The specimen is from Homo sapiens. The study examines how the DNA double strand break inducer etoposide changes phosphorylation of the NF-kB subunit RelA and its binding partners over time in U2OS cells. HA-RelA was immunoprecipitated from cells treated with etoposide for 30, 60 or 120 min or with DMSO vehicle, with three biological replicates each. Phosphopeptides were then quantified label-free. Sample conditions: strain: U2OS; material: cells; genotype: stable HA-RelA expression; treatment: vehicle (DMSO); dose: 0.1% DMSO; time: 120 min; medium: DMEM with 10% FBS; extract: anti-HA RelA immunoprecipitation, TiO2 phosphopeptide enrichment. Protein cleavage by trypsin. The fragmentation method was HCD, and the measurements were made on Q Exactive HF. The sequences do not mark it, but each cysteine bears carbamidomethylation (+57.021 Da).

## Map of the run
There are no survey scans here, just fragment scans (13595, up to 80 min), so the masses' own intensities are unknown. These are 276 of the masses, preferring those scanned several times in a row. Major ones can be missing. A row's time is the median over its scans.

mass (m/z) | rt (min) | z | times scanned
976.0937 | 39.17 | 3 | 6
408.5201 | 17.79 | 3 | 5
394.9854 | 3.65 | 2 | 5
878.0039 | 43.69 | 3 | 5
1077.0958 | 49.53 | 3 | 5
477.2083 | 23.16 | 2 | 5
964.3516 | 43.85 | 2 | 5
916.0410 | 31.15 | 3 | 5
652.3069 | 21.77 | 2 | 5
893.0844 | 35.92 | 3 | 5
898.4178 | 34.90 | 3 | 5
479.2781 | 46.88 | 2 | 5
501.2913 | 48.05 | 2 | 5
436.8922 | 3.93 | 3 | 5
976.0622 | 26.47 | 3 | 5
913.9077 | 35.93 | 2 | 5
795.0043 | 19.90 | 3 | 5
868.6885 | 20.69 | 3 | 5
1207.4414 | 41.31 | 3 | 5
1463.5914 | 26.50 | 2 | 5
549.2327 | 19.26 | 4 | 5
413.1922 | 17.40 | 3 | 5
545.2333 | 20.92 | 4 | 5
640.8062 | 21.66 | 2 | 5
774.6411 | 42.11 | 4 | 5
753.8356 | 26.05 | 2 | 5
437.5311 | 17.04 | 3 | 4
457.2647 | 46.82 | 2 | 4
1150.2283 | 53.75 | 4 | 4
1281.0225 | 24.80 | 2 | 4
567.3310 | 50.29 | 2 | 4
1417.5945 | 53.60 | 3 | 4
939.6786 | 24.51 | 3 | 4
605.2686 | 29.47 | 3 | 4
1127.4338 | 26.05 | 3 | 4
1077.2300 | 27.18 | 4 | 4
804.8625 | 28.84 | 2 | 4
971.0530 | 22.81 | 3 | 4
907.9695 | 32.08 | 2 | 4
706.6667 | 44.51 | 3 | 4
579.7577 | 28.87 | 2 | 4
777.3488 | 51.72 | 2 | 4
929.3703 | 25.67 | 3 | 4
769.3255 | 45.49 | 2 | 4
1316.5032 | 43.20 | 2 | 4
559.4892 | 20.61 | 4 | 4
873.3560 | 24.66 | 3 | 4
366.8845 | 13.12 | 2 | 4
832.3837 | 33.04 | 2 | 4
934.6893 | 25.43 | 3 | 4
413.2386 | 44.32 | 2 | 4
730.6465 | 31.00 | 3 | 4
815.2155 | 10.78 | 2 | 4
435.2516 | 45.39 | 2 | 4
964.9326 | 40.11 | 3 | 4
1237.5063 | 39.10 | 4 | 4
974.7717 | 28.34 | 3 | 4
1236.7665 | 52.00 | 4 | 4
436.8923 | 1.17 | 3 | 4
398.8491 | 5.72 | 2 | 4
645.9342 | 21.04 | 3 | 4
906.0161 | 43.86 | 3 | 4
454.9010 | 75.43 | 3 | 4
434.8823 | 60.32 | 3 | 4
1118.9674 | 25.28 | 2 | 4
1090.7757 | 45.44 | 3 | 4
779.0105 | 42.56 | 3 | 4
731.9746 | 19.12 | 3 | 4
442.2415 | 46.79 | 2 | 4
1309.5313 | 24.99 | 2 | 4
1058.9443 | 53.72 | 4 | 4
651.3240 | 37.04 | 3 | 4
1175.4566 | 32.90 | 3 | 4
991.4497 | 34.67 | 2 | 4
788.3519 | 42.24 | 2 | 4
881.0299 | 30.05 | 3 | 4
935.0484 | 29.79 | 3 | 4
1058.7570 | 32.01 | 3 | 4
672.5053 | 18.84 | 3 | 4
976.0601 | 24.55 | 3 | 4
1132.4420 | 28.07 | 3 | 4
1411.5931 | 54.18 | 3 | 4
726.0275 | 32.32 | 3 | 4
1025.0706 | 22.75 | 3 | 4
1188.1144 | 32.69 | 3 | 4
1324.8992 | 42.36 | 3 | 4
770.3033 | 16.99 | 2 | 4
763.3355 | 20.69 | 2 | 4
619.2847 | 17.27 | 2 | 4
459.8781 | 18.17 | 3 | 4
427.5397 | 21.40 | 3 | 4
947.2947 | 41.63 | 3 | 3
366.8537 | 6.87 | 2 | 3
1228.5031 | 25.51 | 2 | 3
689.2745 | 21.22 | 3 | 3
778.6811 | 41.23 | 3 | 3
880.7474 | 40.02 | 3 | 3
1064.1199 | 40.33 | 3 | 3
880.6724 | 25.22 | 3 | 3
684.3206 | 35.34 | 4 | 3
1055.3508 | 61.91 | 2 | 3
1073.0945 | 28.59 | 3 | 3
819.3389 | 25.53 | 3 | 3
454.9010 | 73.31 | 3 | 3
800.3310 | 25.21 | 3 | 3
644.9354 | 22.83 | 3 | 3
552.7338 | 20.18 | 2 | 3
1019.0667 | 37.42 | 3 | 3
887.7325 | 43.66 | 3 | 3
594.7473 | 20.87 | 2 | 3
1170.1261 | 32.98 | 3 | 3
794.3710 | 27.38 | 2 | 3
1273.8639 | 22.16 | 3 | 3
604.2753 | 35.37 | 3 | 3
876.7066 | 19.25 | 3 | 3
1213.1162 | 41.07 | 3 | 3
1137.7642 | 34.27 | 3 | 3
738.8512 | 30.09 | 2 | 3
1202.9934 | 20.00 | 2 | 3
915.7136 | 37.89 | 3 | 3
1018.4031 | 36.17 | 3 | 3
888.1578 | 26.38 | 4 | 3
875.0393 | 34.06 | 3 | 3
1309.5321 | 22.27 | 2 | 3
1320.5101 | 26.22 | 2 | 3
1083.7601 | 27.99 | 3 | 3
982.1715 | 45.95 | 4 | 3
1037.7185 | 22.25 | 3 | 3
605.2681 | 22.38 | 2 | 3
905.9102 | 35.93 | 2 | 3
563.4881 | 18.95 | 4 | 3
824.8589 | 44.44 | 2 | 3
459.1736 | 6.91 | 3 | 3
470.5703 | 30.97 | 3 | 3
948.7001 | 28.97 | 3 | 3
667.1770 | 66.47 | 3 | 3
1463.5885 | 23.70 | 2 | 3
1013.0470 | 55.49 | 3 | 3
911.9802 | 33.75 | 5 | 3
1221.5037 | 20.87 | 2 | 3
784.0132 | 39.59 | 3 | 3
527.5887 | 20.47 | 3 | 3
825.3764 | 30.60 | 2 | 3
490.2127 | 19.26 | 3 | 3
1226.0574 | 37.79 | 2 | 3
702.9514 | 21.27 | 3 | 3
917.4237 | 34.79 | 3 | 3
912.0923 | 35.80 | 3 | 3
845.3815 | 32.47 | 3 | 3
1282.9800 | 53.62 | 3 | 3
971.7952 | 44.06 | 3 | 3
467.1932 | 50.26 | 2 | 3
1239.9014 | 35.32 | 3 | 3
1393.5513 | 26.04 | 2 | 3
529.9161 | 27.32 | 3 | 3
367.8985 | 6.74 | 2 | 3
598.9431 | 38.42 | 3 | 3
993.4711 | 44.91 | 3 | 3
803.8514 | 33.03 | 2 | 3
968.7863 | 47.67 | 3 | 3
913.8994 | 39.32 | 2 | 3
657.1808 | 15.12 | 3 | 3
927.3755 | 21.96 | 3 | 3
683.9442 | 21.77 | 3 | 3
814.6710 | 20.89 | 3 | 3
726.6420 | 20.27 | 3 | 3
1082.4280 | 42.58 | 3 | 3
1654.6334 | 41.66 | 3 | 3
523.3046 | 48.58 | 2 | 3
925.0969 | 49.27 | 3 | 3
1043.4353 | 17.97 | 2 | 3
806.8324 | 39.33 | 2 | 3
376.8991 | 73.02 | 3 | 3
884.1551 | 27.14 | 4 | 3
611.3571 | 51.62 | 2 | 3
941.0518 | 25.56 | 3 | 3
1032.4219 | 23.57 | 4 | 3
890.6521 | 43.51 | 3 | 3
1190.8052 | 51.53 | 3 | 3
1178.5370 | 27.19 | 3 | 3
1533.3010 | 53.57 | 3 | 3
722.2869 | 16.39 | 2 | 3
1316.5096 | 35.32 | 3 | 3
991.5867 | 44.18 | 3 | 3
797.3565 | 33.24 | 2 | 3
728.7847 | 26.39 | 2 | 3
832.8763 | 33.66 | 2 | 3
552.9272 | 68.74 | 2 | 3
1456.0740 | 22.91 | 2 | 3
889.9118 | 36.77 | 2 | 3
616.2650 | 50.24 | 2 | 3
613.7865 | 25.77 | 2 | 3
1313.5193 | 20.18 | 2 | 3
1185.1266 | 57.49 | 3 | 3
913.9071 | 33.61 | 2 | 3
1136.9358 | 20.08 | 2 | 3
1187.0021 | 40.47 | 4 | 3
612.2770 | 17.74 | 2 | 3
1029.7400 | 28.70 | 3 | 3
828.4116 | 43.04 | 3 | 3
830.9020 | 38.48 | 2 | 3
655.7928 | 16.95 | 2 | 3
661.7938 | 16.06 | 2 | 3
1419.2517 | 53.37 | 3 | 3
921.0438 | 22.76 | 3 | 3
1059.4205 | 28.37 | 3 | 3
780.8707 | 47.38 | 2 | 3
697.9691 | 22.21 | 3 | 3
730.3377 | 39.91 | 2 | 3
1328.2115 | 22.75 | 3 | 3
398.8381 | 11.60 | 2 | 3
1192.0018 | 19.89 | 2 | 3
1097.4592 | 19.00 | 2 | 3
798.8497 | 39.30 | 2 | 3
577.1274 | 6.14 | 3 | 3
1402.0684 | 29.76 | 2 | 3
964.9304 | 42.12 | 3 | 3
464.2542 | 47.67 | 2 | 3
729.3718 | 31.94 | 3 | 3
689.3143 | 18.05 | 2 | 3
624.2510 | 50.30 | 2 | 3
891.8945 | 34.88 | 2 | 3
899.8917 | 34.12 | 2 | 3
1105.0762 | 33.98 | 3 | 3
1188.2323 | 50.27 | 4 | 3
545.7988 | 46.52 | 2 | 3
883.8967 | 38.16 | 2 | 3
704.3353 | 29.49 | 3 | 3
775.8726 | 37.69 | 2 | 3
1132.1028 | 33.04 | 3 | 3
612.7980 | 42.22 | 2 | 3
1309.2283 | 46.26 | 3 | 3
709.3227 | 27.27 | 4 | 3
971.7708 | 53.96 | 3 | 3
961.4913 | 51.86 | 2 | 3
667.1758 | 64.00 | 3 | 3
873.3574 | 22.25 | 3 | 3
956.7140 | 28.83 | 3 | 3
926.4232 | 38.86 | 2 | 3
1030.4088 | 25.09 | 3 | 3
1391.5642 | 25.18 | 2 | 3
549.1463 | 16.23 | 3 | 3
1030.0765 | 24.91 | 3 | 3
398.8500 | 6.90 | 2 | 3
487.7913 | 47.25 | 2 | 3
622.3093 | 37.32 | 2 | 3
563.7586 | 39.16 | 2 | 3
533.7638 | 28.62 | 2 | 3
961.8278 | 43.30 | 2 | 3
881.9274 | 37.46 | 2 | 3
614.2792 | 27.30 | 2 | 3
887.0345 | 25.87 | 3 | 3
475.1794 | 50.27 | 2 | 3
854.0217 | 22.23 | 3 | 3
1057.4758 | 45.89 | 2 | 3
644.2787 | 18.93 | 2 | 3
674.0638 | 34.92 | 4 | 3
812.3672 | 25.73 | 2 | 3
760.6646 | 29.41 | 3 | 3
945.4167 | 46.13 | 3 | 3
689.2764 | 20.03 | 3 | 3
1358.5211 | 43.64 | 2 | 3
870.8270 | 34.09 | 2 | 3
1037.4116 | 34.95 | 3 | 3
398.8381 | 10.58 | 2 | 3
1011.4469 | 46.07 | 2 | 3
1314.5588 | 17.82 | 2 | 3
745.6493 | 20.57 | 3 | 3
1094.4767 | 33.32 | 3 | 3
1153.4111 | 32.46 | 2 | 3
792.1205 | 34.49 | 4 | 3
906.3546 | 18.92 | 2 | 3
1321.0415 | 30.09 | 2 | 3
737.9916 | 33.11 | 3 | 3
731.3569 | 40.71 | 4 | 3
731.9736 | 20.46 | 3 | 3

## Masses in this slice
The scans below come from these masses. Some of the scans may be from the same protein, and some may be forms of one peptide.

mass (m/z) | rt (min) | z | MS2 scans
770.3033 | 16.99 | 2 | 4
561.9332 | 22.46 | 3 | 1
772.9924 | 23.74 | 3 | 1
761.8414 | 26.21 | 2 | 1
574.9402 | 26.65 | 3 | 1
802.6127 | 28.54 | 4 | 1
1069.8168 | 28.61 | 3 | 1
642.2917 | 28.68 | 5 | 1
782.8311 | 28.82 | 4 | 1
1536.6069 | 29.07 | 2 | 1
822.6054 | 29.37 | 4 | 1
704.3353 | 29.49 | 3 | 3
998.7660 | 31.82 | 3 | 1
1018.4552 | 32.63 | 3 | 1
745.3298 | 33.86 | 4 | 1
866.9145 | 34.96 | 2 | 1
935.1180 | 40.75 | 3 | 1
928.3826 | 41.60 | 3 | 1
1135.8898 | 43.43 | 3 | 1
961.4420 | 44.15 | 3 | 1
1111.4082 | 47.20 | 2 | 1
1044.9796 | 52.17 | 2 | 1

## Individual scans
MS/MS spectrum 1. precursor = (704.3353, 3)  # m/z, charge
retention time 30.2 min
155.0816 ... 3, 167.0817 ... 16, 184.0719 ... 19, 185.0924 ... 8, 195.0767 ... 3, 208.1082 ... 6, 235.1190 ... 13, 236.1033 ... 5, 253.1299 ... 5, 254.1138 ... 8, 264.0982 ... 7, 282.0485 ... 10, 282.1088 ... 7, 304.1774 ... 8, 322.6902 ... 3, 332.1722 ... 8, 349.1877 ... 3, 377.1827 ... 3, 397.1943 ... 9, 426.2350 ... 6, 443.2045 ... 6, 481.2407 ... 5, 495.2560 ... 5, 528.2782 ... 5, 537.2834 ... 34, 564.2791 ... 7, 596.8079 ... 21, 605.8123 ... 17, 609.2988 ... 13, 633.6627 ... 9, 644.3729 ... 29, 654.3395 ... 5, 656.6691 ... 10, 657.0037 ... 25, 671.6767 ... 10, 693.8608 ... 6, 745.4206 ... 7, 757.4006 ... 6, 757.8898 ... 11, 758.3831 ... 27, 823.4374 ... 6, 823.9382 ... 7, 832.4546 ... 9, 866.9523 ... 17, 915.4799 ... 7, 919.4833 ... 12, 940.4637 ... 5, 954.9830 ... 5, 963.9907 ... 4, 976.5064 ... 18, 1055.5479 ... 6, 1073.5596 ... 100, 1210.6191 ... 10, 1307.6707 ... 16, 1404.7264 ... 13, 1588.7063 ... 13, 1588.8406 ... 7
Interpretation: NS[Phospho]PSLQPPHPGSSTPTLASR [99%]
Labelled peaks: y6 (644.3729); y6^2 (322.6902); y7 (745.4206); y8 (832.4546); y9 (919.4833); y10 (976.5064); y11 (1073.5596); y11^2 (537.2834); y12 (1210.6191); y12^2 (605.8123); y13 (1307.6707); y13^2 (654.3395); y14 (1404.7264); y16^2 (823.4374); y17^2 (866.9523); y18^2 (915.4799); b2 (282.0485); y11-18 (1055.5479); y11-18^2 (528.2782); y12-18^2 (596.8079); y14-18^2 (693.8608); y15-18^2 (757.8898); y15-17^2 (758.3831); b2-98 (184.0719); b5-98 (481.2407); b6-98 (609.2988); b9-98 (940.4637); parent-98^3 (671.6767); int PG (155.0816); int PS-18 (167.0817); int PS (185.0924); int PH (235.1190); int PPH (332.1722); int PSLQ (426.2350); y16^2 M+1 (823.9382)

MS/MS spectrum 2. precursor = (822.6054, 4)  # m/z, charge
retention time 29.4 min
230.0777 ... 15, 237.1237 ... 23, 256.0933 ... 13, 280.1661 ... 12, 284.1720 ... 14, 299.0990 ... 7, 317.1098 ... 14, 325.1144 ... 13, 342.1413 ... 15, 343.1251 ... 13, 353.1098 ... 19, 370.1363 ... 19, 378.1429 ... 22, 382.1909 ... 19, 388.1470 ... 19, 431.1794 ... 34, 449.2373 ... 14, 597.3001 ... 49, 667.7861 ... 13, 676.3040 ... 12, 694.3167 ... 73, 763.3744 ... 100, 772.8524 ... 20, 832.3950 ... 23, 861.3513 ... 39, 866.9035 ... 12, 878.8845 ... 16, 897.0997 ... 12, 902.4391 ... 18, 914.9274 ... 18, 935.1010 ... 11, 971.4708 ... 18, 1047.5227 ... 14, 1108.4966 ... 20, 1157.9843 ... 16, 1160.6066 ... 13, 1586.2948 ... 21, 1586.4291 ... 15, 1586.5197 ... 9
Interpretation: GGDSAPLS[Phospho]PGDKEDASHQEALGNLPS[Phospho]PSEHK [75%]; alternatively GGDSAPLSPGDKEDAS[Phospho]HQEALGNLPS[Phospho]PSEHK [10%]
Labelled peaks, taking the likeliest candidate: y2 (284.1720); y5 (597.3001); y7 (861.3513); y7^2 (431.1794); b3 (230.0777); b4 (317.1098); b5 (388.1470); y7-98 (763.3744); y7-98^2 (382.1909); y10-98 (1047.5227); y11-98 (1160.6066); b4-18 (299.0990); b5-18 (370.1363); b23-98^2 (1108.4966); int PLS[Phospho] (378.1429)

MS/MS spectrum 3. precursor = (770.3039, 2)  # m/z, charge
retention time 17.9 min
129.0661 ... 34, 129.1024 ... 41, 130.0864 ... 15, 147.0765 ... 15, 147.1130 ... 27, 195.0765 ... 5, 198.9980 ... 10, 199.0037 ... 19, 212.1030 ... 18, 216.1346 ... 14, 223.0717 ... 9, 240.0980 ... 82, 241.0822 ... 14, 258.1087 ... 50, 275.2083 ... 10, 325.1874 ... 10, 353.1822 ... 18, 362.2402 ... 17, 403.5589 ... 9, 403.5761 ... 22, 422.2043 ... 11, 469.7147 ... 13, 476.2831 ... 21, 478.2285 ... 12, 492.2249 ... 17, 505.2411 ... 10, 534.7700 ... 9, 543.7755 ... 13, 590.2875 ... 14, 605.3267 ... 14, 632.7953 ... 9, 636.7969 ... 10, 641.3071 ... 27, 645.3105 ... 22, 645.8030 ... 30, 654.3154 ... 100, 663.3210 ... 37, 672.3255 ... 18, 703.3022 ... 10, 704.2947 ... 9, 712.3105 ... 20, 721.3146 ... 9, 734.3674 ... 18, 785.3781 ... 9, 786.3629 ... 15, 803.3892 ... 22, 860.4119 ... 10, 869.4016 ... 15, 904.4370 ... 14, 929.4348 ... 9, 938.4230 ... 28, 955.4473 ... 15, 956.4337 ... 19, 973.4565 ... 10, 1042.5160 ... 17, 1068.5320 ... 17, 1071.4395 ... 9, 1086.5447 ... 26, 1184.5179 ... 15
Interpretation: EQLS[Phospho]TS[Phospho]EENSKK [90%]; alternatively EQLS[Phospho]T[Phospho]SEENSKK [10%]
Labelled peaks, taking the likeliest candidate: y1 (147.1130); y2 (275.2083); y3 (362.2402); y4 (476.2831); y5 (605.3267); y6 (734.3674); b2 (258.1087); y1-18 (129.1024); y1-17 (130.0864); y7-98 (803.3892); y8-98 (904.4370); y9-98 (1071.4395); y10-98 (1184.5179); b2-18 (240.0980); b2-17 (241.0822); b3-18 (353.1822); parent-98^2 (721.3146)

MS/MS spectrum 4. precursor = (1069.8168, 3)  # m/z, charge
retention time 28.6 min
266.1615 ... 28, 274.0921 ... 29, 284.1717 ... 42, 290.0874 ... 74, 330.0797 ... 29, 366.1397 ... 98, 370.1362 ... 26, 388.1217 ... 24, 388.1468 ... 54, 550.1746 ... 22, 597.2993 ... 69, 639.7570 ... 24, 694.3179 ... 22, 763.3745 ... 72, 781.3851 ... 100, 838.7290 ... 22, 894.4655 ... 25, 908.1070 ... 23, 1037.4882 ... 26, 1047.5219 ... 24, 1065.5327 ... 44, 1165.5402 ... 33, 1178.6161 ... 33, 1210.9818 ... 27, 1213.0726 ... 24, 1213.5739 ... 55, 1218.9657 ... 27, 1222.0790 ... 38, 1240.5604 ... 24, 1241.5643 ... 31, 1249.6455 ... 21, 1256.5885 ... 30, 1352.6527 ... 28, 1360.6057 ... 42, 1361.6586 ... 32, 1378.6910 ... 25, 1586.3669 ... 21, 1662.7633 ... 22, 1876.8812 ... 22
Interpretation: GGDSAPLS[Phospho]PGDKEDASHQEALGNLPSPSEHK [85%]
Labelled peaks: y2 (284.1717); y5 (597.2993); y7 (781.3851); y8 (894.4655); y10 (1065.5327); y11 (1178.6161); y12 (1249.6455); y13 (1378.6910); y23^2 (1222.0790); b5 (388.1468); y2-18 (266.1615); y7-18 (763.3745); y10-18 (1047.5219); y13-17 (1361.6586); y23-18^2 (1213.0726); y24-98^2 (1256.5885); b5-18 (370.1362); b25-98^2 (1213.5739)

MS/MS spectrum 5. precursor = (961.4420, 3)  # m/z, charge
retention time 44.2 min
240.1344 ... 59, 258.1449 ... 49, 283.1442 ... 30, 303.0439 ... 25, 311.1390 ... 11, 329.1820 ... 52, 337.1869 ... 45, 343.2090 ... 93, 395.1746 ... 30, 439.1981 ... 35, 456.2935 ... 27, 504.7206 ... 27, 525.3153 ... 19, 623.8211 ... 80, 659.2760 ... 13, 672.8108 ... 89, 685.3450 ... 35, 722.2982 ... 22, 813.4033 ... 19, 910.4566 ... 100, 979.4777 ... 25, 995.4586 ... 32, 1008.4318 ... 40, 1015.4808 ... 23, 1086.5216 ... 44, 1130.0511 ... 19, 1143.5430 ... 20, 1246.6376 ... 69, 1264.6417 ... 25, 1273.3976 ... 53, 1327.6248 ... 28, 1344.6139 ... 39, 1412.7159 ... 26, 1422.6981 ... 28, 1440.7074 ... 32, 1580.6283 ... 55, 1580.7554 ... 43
Interpretation: ASVAVSSFEHAGPSLPGLS[Phospho]PGACS[Phospho]LPAR [90%]
Labelled peaks: y3 (343.2090); y4 (456.2935); y9 (1008.4318); y9^2 (504.7206); b3 (258.1449); b4 (329.1820); b10 (1015.4808); b11 (1086.5216); b12 (1143.5430); b14 (1327.6248); b15 (1440.7074); y5-98 (525.3153); y6-98 (685.3450); y8-98 (813.4033); y9-98 (910.4566); y13-98 (1344.6139); y13-98^2 (672.8108); b3-18 (240.1344); b15-18 (1422.6981); a15 (1412.7159)

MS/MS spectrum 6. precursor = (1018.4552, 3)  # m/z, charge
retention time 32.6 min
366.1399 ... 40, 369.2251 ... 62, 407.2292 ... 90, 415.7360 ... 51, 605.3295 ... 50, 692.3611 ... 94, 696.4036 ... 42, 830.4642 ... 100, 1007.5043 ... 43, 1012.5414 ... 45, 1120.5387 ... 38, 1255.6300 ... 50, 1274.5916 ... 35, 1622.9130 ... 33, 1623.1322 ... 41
Interpretation: LREPSLSTQNEYNES[Phospho]SESEVSPTPYK as its M+2 isotope [55%]; alternatively LREPSLSTQNEYNESS[Phospho]ESEVSPTPYK as its M+2 isotope [30%]
Labelled peaks, taking the likeliest candidate: y3 (407.2292); y5 (605.3295); y6 (692.3611); y9 (1007.5043); b6 (696.4036); b9 (1012.5414); b11 (1255.6300)

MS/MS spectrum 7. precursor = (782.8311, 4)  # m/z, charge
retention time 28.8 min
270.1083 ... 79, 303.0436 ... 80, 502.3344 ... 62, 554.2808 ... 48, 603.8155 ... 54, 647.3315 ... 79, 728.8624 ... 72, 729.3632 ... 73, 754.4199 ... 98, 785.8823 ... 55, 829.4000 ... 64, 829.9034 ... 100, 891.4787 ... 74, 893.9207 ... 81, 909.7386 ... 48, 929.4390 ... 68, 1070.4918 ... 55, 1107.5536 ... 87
Interpretation: GT[Phospho]EPSTDGETSEAESNYSVSEHHDTILR [30%]; alternatively GTEPS[Phospho]TDGETSEAESNYSVSEHHDTILR [15%]; alternatively GTEPSTDGETS[Phospho]EAESNYSVSEHHDTILR [15%]; alternatively GTEPSTDGET[Phospho]SEAESNYSVSEHHDTILR [15%]
Labelled peaks, taking the likeliest candidate: y4 (502.3344); y6 (754.4199); y7 (891.4787); y9 (1107.5536); y9^2 (554.2808); y10^2 (603.8155); y11^2 (647.3315); y12^2 (728.8624); y13^2 (785.8823); y14^2 (829.4000); y15^2 (893.9207); y16^2 (929.4390); b3-98 (270.1083); y12^2 M+1 (729.3632); y14^2 M+1 (829.9034)

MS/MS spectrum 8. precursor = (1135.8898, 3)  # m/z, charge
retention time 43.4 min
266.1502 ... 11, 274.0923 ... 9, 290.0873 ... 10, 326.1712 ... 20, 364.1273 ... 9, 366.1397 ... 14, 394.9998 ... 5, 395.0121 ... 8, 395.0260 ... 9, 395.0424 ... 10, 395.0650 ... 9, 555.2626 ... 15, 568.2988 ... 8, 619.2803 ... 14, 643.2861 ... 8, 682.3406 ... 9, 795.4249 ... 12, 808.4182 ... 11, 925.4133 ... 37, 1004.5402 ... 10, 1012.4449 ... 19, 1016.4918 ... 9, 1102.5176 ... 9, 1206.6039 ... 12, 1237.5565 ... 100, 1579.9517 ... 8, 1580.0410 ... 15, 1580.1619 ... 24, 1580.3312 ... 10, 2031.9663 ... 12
Interpretation: SALPVS[Phospho]PSISSAPVPVEIENLPQSPGTDQHDR as its M+1 isotope [30%]; alternatively SALPVSPSISS[Phospho]APVPVEIENLPQSPGTDQHDR as its M+1 isotope [10%]; alternatively SALPVSPS[Phospho]ISSAPVPVEIENLPQSPGTDQHDR as its M+1 isotope [5%]; alternatively SALPVSPSIS[Phospho]SAPVPVEIENLPQSPGTDQHDR as its M+1 isotope [5%]
Labelled peaks, taking the likeliest candidate: y4 (555.2626); y8 (925.4133); y9 (1012.4449); y11 (1237.5565); y11^2 (619.2803); y18 (2031.9663); y18^2 (1016.4918); int PVE (326.1712); int PVS[Phospho] (364.1273); int PVEIE (568.2988); int PVEIEN (682.3406)

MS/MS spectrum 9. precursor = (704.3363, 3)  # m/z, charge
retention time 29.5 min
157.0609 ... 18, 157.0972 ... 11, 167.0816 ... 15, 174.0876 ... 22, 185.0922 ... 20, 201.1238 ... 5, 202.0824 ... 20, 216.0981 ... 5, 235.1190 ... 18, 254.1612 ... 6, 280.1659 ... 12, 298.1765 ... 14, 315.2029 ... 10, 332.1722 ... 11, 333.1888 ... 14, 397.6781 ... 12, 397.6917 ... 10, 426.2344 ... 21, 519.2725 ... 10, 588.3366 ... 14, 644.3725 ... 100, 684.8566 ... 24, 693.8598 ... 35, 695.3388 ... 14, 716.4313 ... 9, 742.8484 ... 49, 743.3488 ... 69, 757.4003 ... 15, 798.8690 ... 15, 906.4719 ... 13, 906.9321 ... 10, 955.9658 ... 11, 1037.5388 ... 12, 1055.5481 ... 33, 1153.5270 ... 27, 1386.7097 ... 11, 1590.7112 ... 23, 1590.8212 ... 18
Interpretation: NSPSLQPPHPGSST[Phospho]PTLASR [45%]; alternatively NSPSLQPPHPGSS[Phospho]TPTLASR [25%]; alternatively NSPSLQPPHPGS[Phospho]STPTLASR [15%]
Labelled peaks, taking the likeliest candidate: y3 (333.1888); y6 (644.3725); y11 (1153.5270); y14^2 (742.8484); y17^2 (906.9321); b2 (202.0824); y11-98 (1055.5481); y14-98 (1386.7097); y14-98^2 (693.8598); y18-98^2 (906.4719); a2 (174.0876); int SP-28 (157.0972); int SP-18 (167.0816); int SP (185.0922); int SL (201.1238); int PH (235.1190); int PSL-18 (280.1659); int PSL (298.1765); int PPH (332.1722); int PSLQ (426.2344); y14^2 M+1 (743.3488)

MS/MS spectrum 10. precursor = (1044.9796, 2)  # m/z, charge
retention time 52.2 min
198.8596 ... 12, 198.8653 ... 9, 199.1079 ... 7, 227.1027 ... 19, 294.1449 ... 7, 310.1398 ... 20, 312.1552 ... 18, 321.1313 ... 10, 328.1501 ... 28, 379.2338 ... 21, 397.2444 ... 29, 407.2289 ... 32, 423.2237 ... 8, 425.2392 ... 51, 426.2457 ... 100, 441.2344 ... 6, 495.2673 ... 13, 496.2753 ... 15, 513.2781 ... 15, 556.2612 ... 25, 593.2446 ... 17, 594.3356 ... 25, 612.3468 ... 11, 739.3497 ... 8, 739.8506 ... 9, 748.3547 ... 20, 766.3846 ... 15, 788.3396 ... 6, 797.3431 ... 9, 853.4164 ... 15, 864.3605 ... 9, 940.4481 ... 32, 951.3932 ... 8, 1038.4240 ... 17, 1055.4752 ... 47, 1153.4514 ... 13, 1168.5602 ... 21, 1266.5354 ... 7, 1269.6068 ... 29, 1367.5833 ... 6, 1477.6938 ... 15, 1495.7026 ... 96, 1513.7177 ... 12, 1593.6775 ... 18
Interpretation: [Gln->pyro-Glu]-QISLAPETLDSSGDVS[Phospho]PGPR [99%]
Labelled peaks: y4 (426.2457); y5 (593.2446); y8 (864.3605); y9 (951.3932); y10 (1038.4240); y11 (1153.4514); y12 (1266.5354); y13 (1367.5833); y15 (1593.6775); y15^2 (797.3431); b3 (312.1552); b4 (425.2392); b5 (496.2753); y5-98 (495.2673); y6-98 (594.3356); y8-98 (766.3846); y9-98 (853.4164); y10-98 (940.4481); y11-98 (1055.4752); y12-98 (1168.5602); y13-98 (1269.6068); y15-98 (1495.7026); y15-98^2 (748.3547); y15-18^2 (788.3396); b3-18 (294.1449); b4-18 (407.2289); a4 (397.2444); int PE-28 (199.1079); int PE (227.1027); int PET-18 (310.1398); int PET (328.1501); int PETL (441.2344); int PETLD (556.2612)

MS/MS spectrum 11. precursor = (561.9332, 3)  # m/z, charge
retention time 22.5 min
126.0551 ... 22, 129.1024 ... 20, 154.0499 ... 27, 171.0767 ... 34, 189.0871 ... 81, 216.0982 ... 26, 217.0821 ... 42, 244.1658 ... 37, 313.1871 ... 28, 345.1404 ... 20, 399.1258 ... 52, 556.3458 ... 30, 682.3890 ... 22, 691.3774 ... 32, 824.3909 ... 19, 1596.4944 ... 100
Interpretation: SESQESLVTS[Phospho]PSKPK [85%]
Labelled peaks: y2 (244.1658); y5 (556.3458); y7 (824.3909); b2 (217.0821); y1-18 (129.1024); y6-98^2 (313.1871); a2 (189.0871); int SQ (216.0982); int ESQ (345.1404)

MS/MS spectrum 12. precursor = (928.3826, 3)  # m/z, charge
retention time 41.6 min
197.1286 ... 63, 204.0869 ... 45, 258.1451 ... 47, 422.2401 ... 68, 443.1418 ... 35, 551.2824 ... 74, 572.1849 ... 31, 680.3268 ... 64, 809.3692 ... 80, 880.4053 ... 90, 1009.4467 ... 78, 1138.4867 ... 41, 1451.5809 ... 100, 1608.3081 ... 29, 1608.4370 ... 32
Interpretation: TTQSMQDFPVVDS[Phospho]EEEAEEEFQK [80%]
Labelled peaks: y3 (422.2401); y4 (551.2824); y5 (680.3268); y6 (809.3692); y7 (880.4053); y8 (1009.4467); y9 (1138.4867); y2-17 (258.1451); y12-98 (1451.5809); int PV (197.1286)

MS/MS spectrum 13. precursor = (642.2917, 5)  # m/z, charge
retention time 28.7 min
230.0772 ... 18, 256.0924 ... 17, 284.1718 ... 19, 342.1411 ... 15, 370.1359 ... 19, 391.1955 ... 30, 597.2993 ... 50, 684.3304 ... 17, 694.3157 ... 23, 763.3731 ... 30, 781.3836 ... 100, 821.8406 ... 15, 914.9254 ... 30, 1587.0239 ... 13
Interpretation: GGDSAPLS[Phospho]PGDKEDASHQEALGNLPSPSEHK [40%]; alternatively GGDS[Phospho]APLSPGDKEDASHQEALGNLPSPSEHK [10%]; alternatively GGDSAPLSPGDKEDAS[Phospho]HQEALGNLPSPSEHK [10%]
Labelled peaks, taking the likeliest candidate: y2 (284.1718); y5 (597.2993); y6 (684.3304); y7 (781.3836); y7^2 (391.1955); b3 (230.0772); y7-18 (763.3731); b5-18 (370.1359)

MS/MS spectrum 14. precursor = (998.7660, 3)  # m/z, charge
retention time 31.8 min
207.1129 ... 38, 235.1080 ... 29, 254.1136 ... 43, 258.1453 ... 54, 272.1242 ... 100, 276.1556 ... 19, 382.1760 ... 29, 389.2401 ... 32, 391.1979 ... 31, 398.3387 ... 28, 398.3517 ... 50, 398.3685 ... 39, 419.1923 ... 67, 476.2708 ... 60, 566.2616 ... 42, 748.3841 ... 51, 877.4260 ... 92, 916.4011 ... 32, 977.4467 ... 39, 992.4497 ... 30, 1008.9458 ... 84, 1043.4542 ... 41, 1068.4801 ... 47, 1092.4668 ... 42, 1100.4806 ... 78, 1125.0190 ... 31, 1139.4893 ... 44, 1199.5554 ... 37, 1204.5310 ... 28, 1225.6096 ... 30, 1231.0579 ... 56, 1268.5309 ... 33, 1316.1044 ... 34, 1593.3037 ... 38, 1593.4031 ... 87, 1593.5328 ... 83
Interpretation: TTSFFLNS[Phospho]PEKEHQEM[Oxidation]DEGSQSLEK [90%]
Labelled peaks: y2 (276.1556); y3 (389.2401); y4 (476.2708); y7 (748.3841); y8 (877.4260); y9 (992.4497); y10 (1139.4893); y11 (1268.5309); y17^2 (1008.9458); y2-18 (258.1453); y11-64 (1204.5310); y18-98^2 (1043.4542); y19-98^2 (1100.4806); b3-18 (272.1242); b4-18 (419.1923); b5-18 (566.2616); int SF-28 (207.1129); int SF (235.1080); int SFF (382.1760)

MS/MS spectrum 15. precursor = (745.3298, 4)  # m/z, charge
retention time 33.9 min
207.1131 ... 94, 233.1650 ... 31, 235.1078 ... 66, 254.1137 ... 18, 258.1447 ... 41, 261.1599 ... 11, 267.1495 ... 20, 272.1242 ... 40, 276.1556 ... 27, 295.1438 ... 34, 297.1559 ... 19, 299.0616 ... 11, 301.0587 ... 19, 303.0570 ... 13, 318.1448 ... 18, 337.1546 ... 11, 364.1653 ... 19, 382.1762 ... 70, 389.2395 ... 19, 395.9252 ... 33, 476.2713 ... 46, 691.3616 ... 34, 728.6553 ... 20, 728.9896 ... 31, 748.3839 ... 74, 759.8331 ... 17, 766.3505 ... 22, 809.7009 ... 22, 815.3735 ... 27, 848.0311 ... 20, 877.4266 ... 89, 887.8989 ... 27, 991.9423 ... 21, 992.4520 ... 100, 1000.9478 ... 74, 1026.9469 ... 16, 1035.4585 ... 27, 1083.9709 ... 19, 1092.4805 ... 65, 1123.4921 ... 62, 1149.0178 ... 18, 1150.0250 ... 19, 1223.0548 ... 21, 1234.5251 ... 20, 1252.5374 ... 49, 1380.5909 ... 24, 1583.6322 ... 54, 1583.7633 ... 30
Against scan 14, this peptide measures about 15.99 Da lighter. Shared peaks include scan 14's y2, y3, y4, y7, y8 and y9. Moved by the same mass, divided by the ion's charge: scan 14's y10 to 1123.4921, y11 to 1252.5374, y17^2 to 1000.9478.
Interpretation: TTSFFLNS[Phospho]PEKEHQEMDEGSQSLEK [90%]
Labelled peaks: y2 (276.1556); y3 (389.2395); y4 (476.2713); y6 (691.3616); y7 (748.3839); y8 (877.4266); y9 (992.4520); y10 (1123.4921); y11 (1252.5374); y12 (1380.5909); y15^2 (887.8989); y17^2 (1000.9478); y21^3 (848.0311); y2-18 (258.1447); y11-18 (1234.5251); y17-18^2 (991.9423); y18-98^2 (1035.4585); y19-98^2 (1092.4805); y20-98^2 (1149.0178); b3-18 (272.1242); int SF-28 (207.1131); int FL-28 (233.1650); int SF (235.1078); int FL (261.1599); int FF-28 (267.1495); int FF (295.1438); int SFF-18 (364.1653); int SFF (382.1762)

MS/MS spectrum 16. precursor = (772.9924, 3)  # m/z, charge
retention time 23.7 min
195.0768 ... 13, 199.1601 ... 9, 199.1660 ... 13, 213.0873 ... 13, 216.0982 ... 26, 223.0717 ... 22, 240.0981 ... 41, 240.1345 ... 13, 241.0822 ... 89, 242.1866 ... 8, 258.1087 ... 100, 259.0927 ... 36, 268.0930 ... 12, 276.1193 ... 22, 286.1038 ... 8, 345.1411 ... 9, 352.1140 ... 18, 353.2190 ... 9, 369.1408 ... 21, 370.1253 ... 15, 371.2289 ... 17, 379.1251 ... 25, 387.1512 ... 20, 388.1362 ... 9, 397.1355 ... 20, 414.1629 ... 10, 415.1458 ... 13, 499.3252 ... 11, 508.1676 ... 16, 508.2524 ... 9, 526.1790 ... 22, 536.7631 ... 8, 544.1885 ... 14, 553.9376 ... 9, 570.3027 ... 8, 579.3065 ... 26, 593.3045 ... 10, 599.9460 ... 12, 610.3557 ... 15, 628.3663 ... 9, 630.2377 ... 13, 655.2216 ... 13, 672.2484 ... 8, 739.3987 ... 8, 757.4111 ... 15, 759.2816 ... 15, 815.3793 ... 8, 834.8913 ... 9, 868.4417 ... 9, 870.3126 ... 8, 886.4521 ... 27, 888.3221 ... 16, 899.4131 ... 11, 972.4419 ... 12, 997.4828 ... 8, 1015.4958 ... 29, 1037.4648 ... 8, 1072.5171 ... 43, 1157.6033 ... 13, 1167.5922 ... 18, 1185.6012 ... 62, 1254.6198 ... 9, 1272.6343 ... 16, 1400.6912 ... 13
Interpretation: KLEKEEEEGISQES[Phospho]SEEEQ [65%]; alternatively KLEKEEEEGISQESS[Phospho]EEEQ [30%]
Labelled peaks, taking the likeliest candidate: y2 (276.1193); b2 (242.1866); b3 (371.2289); b4 (499.3252); b5 (628.3663); b6 (757.4111); b7 (886.4521); b8 (1015.4958); b8^2 (508.2524); b9 (1072.5171); b9^2 (536.7631); b10 (1185.6012); b10^2 (593.3045); b11 (1272.6343); b12 (1400.6912); y2-18 (258.1087); y2-17 (259.0927); y3-18 (387.1512); y3-17 (388.1362); b3-18 (353.2190); b5-18 (610.3557); b6-18 (739.3987); b7-18 (868.4417); b8-18 (997.4828); b10-18 (1167.5922); b11-18 (1254.6198); b17-98^2 (972.4419); a10 (1157.6033); int SQ (216.0982); int SQE (345.1411)

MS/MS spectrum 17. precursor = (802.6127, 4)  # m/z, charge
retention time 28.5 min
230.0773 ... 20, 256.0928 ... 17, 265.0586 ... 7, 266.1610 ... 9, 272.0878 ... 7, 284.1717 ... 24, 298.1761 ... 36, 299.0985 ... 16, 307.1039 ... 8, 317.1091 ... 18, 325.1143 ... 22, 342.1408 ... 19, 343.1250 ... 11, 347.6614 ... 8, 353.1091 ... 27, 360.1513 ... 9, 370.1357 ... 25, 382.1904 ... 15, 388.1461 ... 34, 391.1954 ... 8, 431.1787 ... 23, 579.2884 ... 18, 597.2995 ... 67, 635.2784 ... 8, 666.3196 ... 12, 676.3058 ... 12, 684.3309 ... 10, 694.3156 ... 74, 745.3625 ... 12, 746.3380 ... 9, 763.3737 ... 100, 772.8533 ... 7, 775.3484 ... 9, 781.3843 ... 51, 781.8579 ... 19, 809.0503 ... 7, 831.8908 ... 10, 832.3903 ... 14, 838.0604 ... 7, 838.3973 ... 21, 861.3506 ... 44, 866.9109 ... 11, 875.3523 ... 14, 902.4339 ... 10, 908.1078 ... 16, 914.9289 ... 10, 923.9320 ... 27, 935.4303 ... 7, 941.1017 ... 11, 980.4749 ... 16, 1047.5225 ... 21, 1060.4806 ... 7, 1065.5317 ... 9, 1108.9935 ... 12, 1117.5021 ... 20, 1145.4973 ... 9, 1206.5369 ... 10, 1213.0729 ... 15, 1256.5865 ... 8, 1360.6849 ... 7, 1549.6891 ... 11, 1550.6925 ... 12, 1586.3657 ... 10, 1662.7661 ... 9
The same neutral mass as scan 4, at another charge and at about the same time. A modification may sit on another residue here, which would move the fragments between the two sites. The peaks in common include that scan's b5, y2 and y5.
Interpretation: GGDSAPLSPGDKEDASHQEALGNLPS[Phospho]PSEHK [90%]
Labelled peaks: y2 (284.1717); y5 (597.2995); y7 (861.3506); y7^2 (431.1787); y10 (1145.4973); b3 (230.0773); b4 (317.1091); b5 (388.1461); b22^2 (1060.4806); b23^2 (1117.5021); y2-18 (266.1610); y5-18 (579.2884); y6-98 (666.3196); y7-98 (763.3737); y7-98^2 (382.1904); y10-98 (1047.5225); y13-98 (1360.6849); y23-98^2 (1213.0729); y24-98^2 (1256.5865); b4-18 (299.0985); b5-18 (370.1357); b23-17^2 (1108.9935); a5 (360.1513); int PS[Phospho] (265.0586); int PLS (298.1761)

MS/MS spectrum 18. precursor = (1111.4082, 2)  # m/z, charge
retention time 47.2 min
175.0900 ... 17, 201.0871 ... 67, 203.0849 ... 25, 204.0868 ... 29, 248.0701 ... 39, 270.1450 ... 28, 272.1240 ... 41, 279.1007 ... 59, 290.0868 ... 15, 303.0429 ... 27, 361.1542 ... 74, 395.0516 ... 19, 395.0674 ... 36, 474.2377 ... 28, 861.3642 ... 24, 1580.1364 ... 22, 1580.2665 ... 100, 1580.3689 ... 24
Interpretation: SCLLEEEEES[Phospho]GEEAAEAME [90%]
Labelled peaks: y2 (279.1007); b2 (248.0701); b3 (361.1542); b4 (474.2377); b7 (861.3642); int EAA (272.1240)

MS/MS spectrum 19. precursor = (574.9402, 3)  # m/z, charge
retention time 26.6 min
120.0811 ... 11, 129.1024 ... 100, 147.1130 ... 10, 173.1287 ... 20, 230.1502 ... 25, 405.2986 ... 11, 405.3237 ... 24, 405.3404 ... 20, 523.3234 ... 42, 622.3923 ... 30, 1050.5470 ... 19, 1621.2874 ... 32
Interpretation: KTVDMES[Phospho]TEVFTKK [70%]; alternatively KTVDMEST[Phospho]EVFTKK [20%]
Labelled peaks, taking the likeliest candidate: y1 (147.1130); y4 (523.3234); y5 (622.3923); b2 (230.1502); y1-18 (129.1024); y9-98 (1050.5470); immonium F (120.0811)

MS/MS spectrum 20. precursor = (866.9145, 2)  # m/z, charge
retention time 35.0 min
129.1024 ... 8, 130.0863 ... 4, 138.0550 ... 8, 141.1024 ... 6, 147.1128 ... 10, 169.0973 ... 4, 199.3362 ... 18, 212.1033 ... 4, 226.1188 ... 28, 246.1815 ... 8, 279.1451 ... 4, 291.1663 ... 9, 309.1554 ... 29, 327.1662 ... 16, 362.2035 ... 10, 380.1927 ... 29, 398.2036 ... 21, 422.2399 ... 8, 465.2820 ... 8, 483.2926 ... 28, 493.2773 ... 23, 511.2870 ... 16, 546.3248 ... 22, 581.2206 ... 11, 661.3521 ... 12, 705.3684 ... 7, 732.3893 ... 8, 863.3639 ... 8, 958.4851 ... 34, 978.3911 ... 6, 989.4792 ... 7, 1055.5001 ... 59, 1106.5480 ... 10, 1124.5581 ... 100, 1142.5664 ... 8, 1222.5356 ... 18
Interpretation: APQTLPS[Phospho]PEADALAGSK [99%]
Labelled peaks: y1 (147.1128); y3 (291.1663); y4 (362.2035); y6 (546.3248); y7 (661.3521); y8 (732.3893); y10 (958.4851); y12 (1222.5356); b2 (169.0973); b4 (398.2036); b5 (511.2870); y1-18 (129.1024); y1-17 (130.0863); y12-98 (1124.5581); b3-18 (279.1451); b4-18 (380.1927); b5-18 (493.2773); a2 (141.1024); a5 (483.2926); int PQ (226.1188); int PQT-18 (309.1554); int PQT (327.1662)

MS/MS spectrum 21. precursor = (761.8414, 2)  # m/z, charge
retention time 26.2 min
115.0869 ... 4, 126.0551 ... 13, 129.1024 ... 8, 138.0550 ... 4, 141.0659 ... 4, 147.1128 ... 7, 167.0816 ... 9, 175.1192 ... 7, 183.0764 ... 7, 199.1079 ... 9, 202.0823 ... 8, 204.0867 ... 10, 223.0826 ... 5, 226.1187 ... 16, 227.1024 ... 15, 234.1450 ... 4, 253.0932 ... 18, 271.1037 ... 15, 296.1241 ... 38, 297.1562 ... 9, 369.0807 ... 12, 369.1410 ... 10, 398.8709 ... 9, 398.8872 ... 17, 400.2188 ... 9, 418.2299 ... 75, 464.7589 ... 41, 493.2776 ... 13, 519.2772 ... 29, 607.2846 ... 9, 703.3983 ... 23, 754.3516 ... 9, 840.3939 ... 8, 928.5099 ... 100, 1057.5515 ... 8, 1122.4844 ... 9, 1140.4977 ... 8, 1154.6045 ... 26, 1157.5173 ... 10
Interpretation: NSS[Phospho]PEPQALTPSSK [95%]
Labelled peaks: y1 (147.1128); y2 (234.1450); y4 (418.2299); y5 (519.2772); y7 (703.3983); y9 (928.5099); y9^2 (464.7589); y10 (1057.5515); y11 (1154.6045); b2 (202.0823); b3 (369.0807); y1-18 (129.1024); y4-18 (400.2188); b3-98 (271.1037); int TP (199.1079); int PQ (226.1187); int PE (227.1024); int PQA (297.1562)

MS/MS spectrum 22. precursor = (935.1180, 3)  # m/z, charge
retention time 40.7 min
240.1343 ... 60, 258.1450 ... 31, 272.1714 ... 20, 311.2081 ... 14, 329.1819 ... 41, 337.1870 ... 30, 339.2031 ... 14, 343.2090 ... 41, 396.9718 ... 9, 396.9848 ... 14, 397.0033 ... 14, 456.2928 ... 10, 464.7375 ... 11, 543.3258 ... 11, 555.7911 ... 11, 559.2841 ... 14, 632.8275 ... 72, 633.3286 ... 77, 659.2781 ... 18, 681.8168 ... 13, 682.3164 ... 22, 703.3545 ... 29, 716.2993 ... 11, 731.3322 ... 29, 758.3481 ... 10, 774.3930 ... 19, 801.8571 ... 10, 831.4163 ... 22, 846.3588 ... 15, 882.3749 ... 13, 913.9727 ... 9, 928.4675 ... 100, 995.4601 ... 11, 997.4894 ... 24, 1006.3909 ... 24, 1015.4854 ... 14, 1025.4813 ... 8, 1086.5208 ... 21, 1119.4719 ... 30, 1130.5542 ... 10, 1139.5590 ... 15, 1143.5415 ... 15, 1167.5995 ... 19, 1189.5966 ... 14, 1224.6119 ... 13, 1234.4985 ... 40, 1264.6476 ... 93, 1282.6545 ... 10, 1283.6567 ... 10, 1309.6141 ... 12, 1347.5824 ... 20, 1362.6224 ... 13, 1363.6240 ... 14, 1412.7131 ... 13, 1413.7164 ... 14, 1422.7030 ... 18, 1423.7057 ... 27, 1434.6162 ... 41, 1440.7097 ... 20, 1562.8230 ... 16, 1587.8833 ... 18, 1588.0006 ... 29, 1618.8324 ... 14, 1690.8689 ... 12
Interpretation: ASVAVSSFEHAGPSLPGLS[Phospho]PGACSLPAR as its M+1 isotope [99%]
Labelled peaks: y3 (343.2090); y4 (456.2928); y5 (543.3258); y6 (703.3545); y7 (774.3930); y8 (831.4163); y9 (928.4675); y9^2 (464.7375); y13 (1362.6224); y13^2 (681.8168); b3 (258.1450); b4 (329.1819); b10 (1015.4854); b11 (1086.5208); b12 (1143.5415); b15 (1440.7097); y11-98^2 (555.7911); y12-98 (1167.5995); y13-98 (1264.6476); y13-98^2 (632.8275); y17-98 (1618.8324); y19-98^2 (913.9727); b3-18 (240.1343); b14-18 (1309.6141); b15-18 (1422.7030); a15 (1412.7131); y13-98^2 M+1 (633.3286); y13^2 M+1 (682.3164); y13 M+1 (1363.6240); a15 M+1 (1413.7164); b15-18 M+1 (1423.7057)

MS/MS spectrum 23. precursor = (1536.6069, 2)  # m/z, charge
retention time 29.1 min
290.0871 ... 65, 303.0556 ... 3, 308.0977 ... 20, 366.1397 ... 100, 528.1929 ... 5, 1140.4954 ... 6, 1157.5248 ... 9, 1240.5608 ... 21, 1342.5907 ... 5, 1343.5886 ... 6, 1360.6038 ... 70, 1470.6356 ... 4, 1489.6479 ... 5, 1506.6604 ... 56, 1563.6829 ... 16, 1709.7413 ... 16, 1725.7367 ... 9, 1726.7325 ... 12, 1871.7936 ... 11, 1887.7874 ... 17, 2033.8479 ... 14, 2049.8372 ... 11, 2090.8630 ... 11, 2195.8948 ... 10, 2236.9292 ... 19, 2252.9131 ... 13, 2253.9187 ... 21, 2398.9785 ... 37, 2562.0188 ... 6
Interpretation: unknown

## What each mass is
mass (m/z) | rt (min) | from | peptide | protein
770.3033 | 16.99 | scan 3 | EQLS[Phospho]TS[Phospho]EENSKK (site uncertain) | CSN1S2 of Bos taurus, a contaminant
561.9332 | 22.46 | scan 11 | SESQESLVTS[Phospho]PSKPK | ASXL2
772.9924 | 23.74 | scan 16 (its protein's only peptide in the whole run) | KLEKEEEEGISQES[Phospho]SEEEQ (site uncertain) | HMGA1 (rests on one peptide)
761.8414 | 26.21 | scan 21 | NSS[Phospho]PEPQALTPSSK | ZXDB (or a close relative)
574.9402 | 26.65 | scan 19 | KTVDMES[Phospho]TEVFTKK (site uncertain) | CSN1S2 of Bos taurus, a contaminant
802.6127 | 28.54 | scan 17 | GGDSAPLSPGDKEDASHQEALGNLPS[Phospho]PSEHK | ARHGEF40
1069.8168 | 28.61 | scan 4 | GGDSAPLS[Phospho]PGDKEDASHQEALGNLPSPSEHK | ARHGEF40
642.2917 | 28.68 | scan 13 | GGDSAPLS[Phospho]PGDKEDASHQEALGNLPSPSEHK (only a guess) | ARHGEF40, if the peptide is right
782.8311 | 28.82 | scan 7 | GT[Phospho]EPSTDGETSEAESNYSVSEHHDTILR (only a guess) | DNTTIP2, if the peptide is right
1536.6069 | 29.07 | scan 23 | unassigned | -
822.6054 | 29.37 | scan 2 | GGDSAPLS[Phospho]PGDKEDASHQEALGNLPS[Phospho]PSEHK (site uncertain) | ARHGEF40
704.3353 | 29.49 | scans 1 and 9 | NS[Phospho]PSLQPPHPGSSTPTLASR | ARHGEF40
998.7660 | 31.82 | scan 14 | TTSFFLNS[Phospho]PEKEHQEM[Oxidation]DEGSQSLEK | AHCTF1
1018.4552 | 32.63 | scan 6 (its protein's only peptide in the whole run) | LREPSLSTQNEYNES[Phospho]SESEVSPTPYK as its M+2 isotope (site uncertain) | BNC2 (rests on one peptide)
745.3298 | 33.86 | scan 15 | TTSFFLNS[Phospho]PEKEHQEMDEGSQSLEK | AHCTF1
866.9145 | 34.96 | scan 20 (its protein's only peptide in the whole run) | APQTLPS[Phospho]PEADALAGSK | HOXC9 (rests on one peptide)
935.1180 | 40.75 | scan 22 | ASVAVSSFEHAGPSLPGLS[Phospho]PGACSLPAR as its M+1 isotope | ARHGEF40
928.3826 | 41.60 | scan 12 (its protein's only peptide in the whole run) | TTQSMQDFPVVDS[Phospho]EEEAEEEFQK (uncertain) | TFIP11, if the peptide is right (rests on one peptide)
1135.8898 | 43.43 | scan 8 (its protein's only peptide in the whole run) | SALPVS[Phospho]PSISSAPVPVEIENLPQSPGTDQHDR as its M+1 isotope (only a guess) | EPB41L5, if the peptide is right (rests on one peptide)
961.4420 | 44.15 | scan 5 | ASVAVSSFEHAGPSLPGLS[Phospho]PGACS[Phospho]LPAR | ARHGEF40
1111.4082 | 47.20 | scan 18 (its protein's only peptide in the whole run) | SCLLEEEEES[Phospho]GEEAAEAME | POP5 (rests on one peptide)
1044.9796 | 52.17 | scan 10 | [Gln->pyro-Glu]-QISLAPETLDSSGDVS[Phospho]PGPR | ARHGEF40

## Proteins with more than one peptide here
- Scans 1, 2, 4, 5, 9, 10, 17 and 22: 4 peptides of Rho guanine nucleotide exchange factor 40 (ARHGEF40, Q8TER5). These scans cover residues 394-424, 1420-1447 and 1459-1498 of its 1519 residues. Scan 13 may belong here too.
- Scans 3 and 19: 2 peptides of Alpha-S2-casein (CSN1S2, P02663, Bos taurus), a common contaminant. These scans cover residues 141-165 of its 222 residues.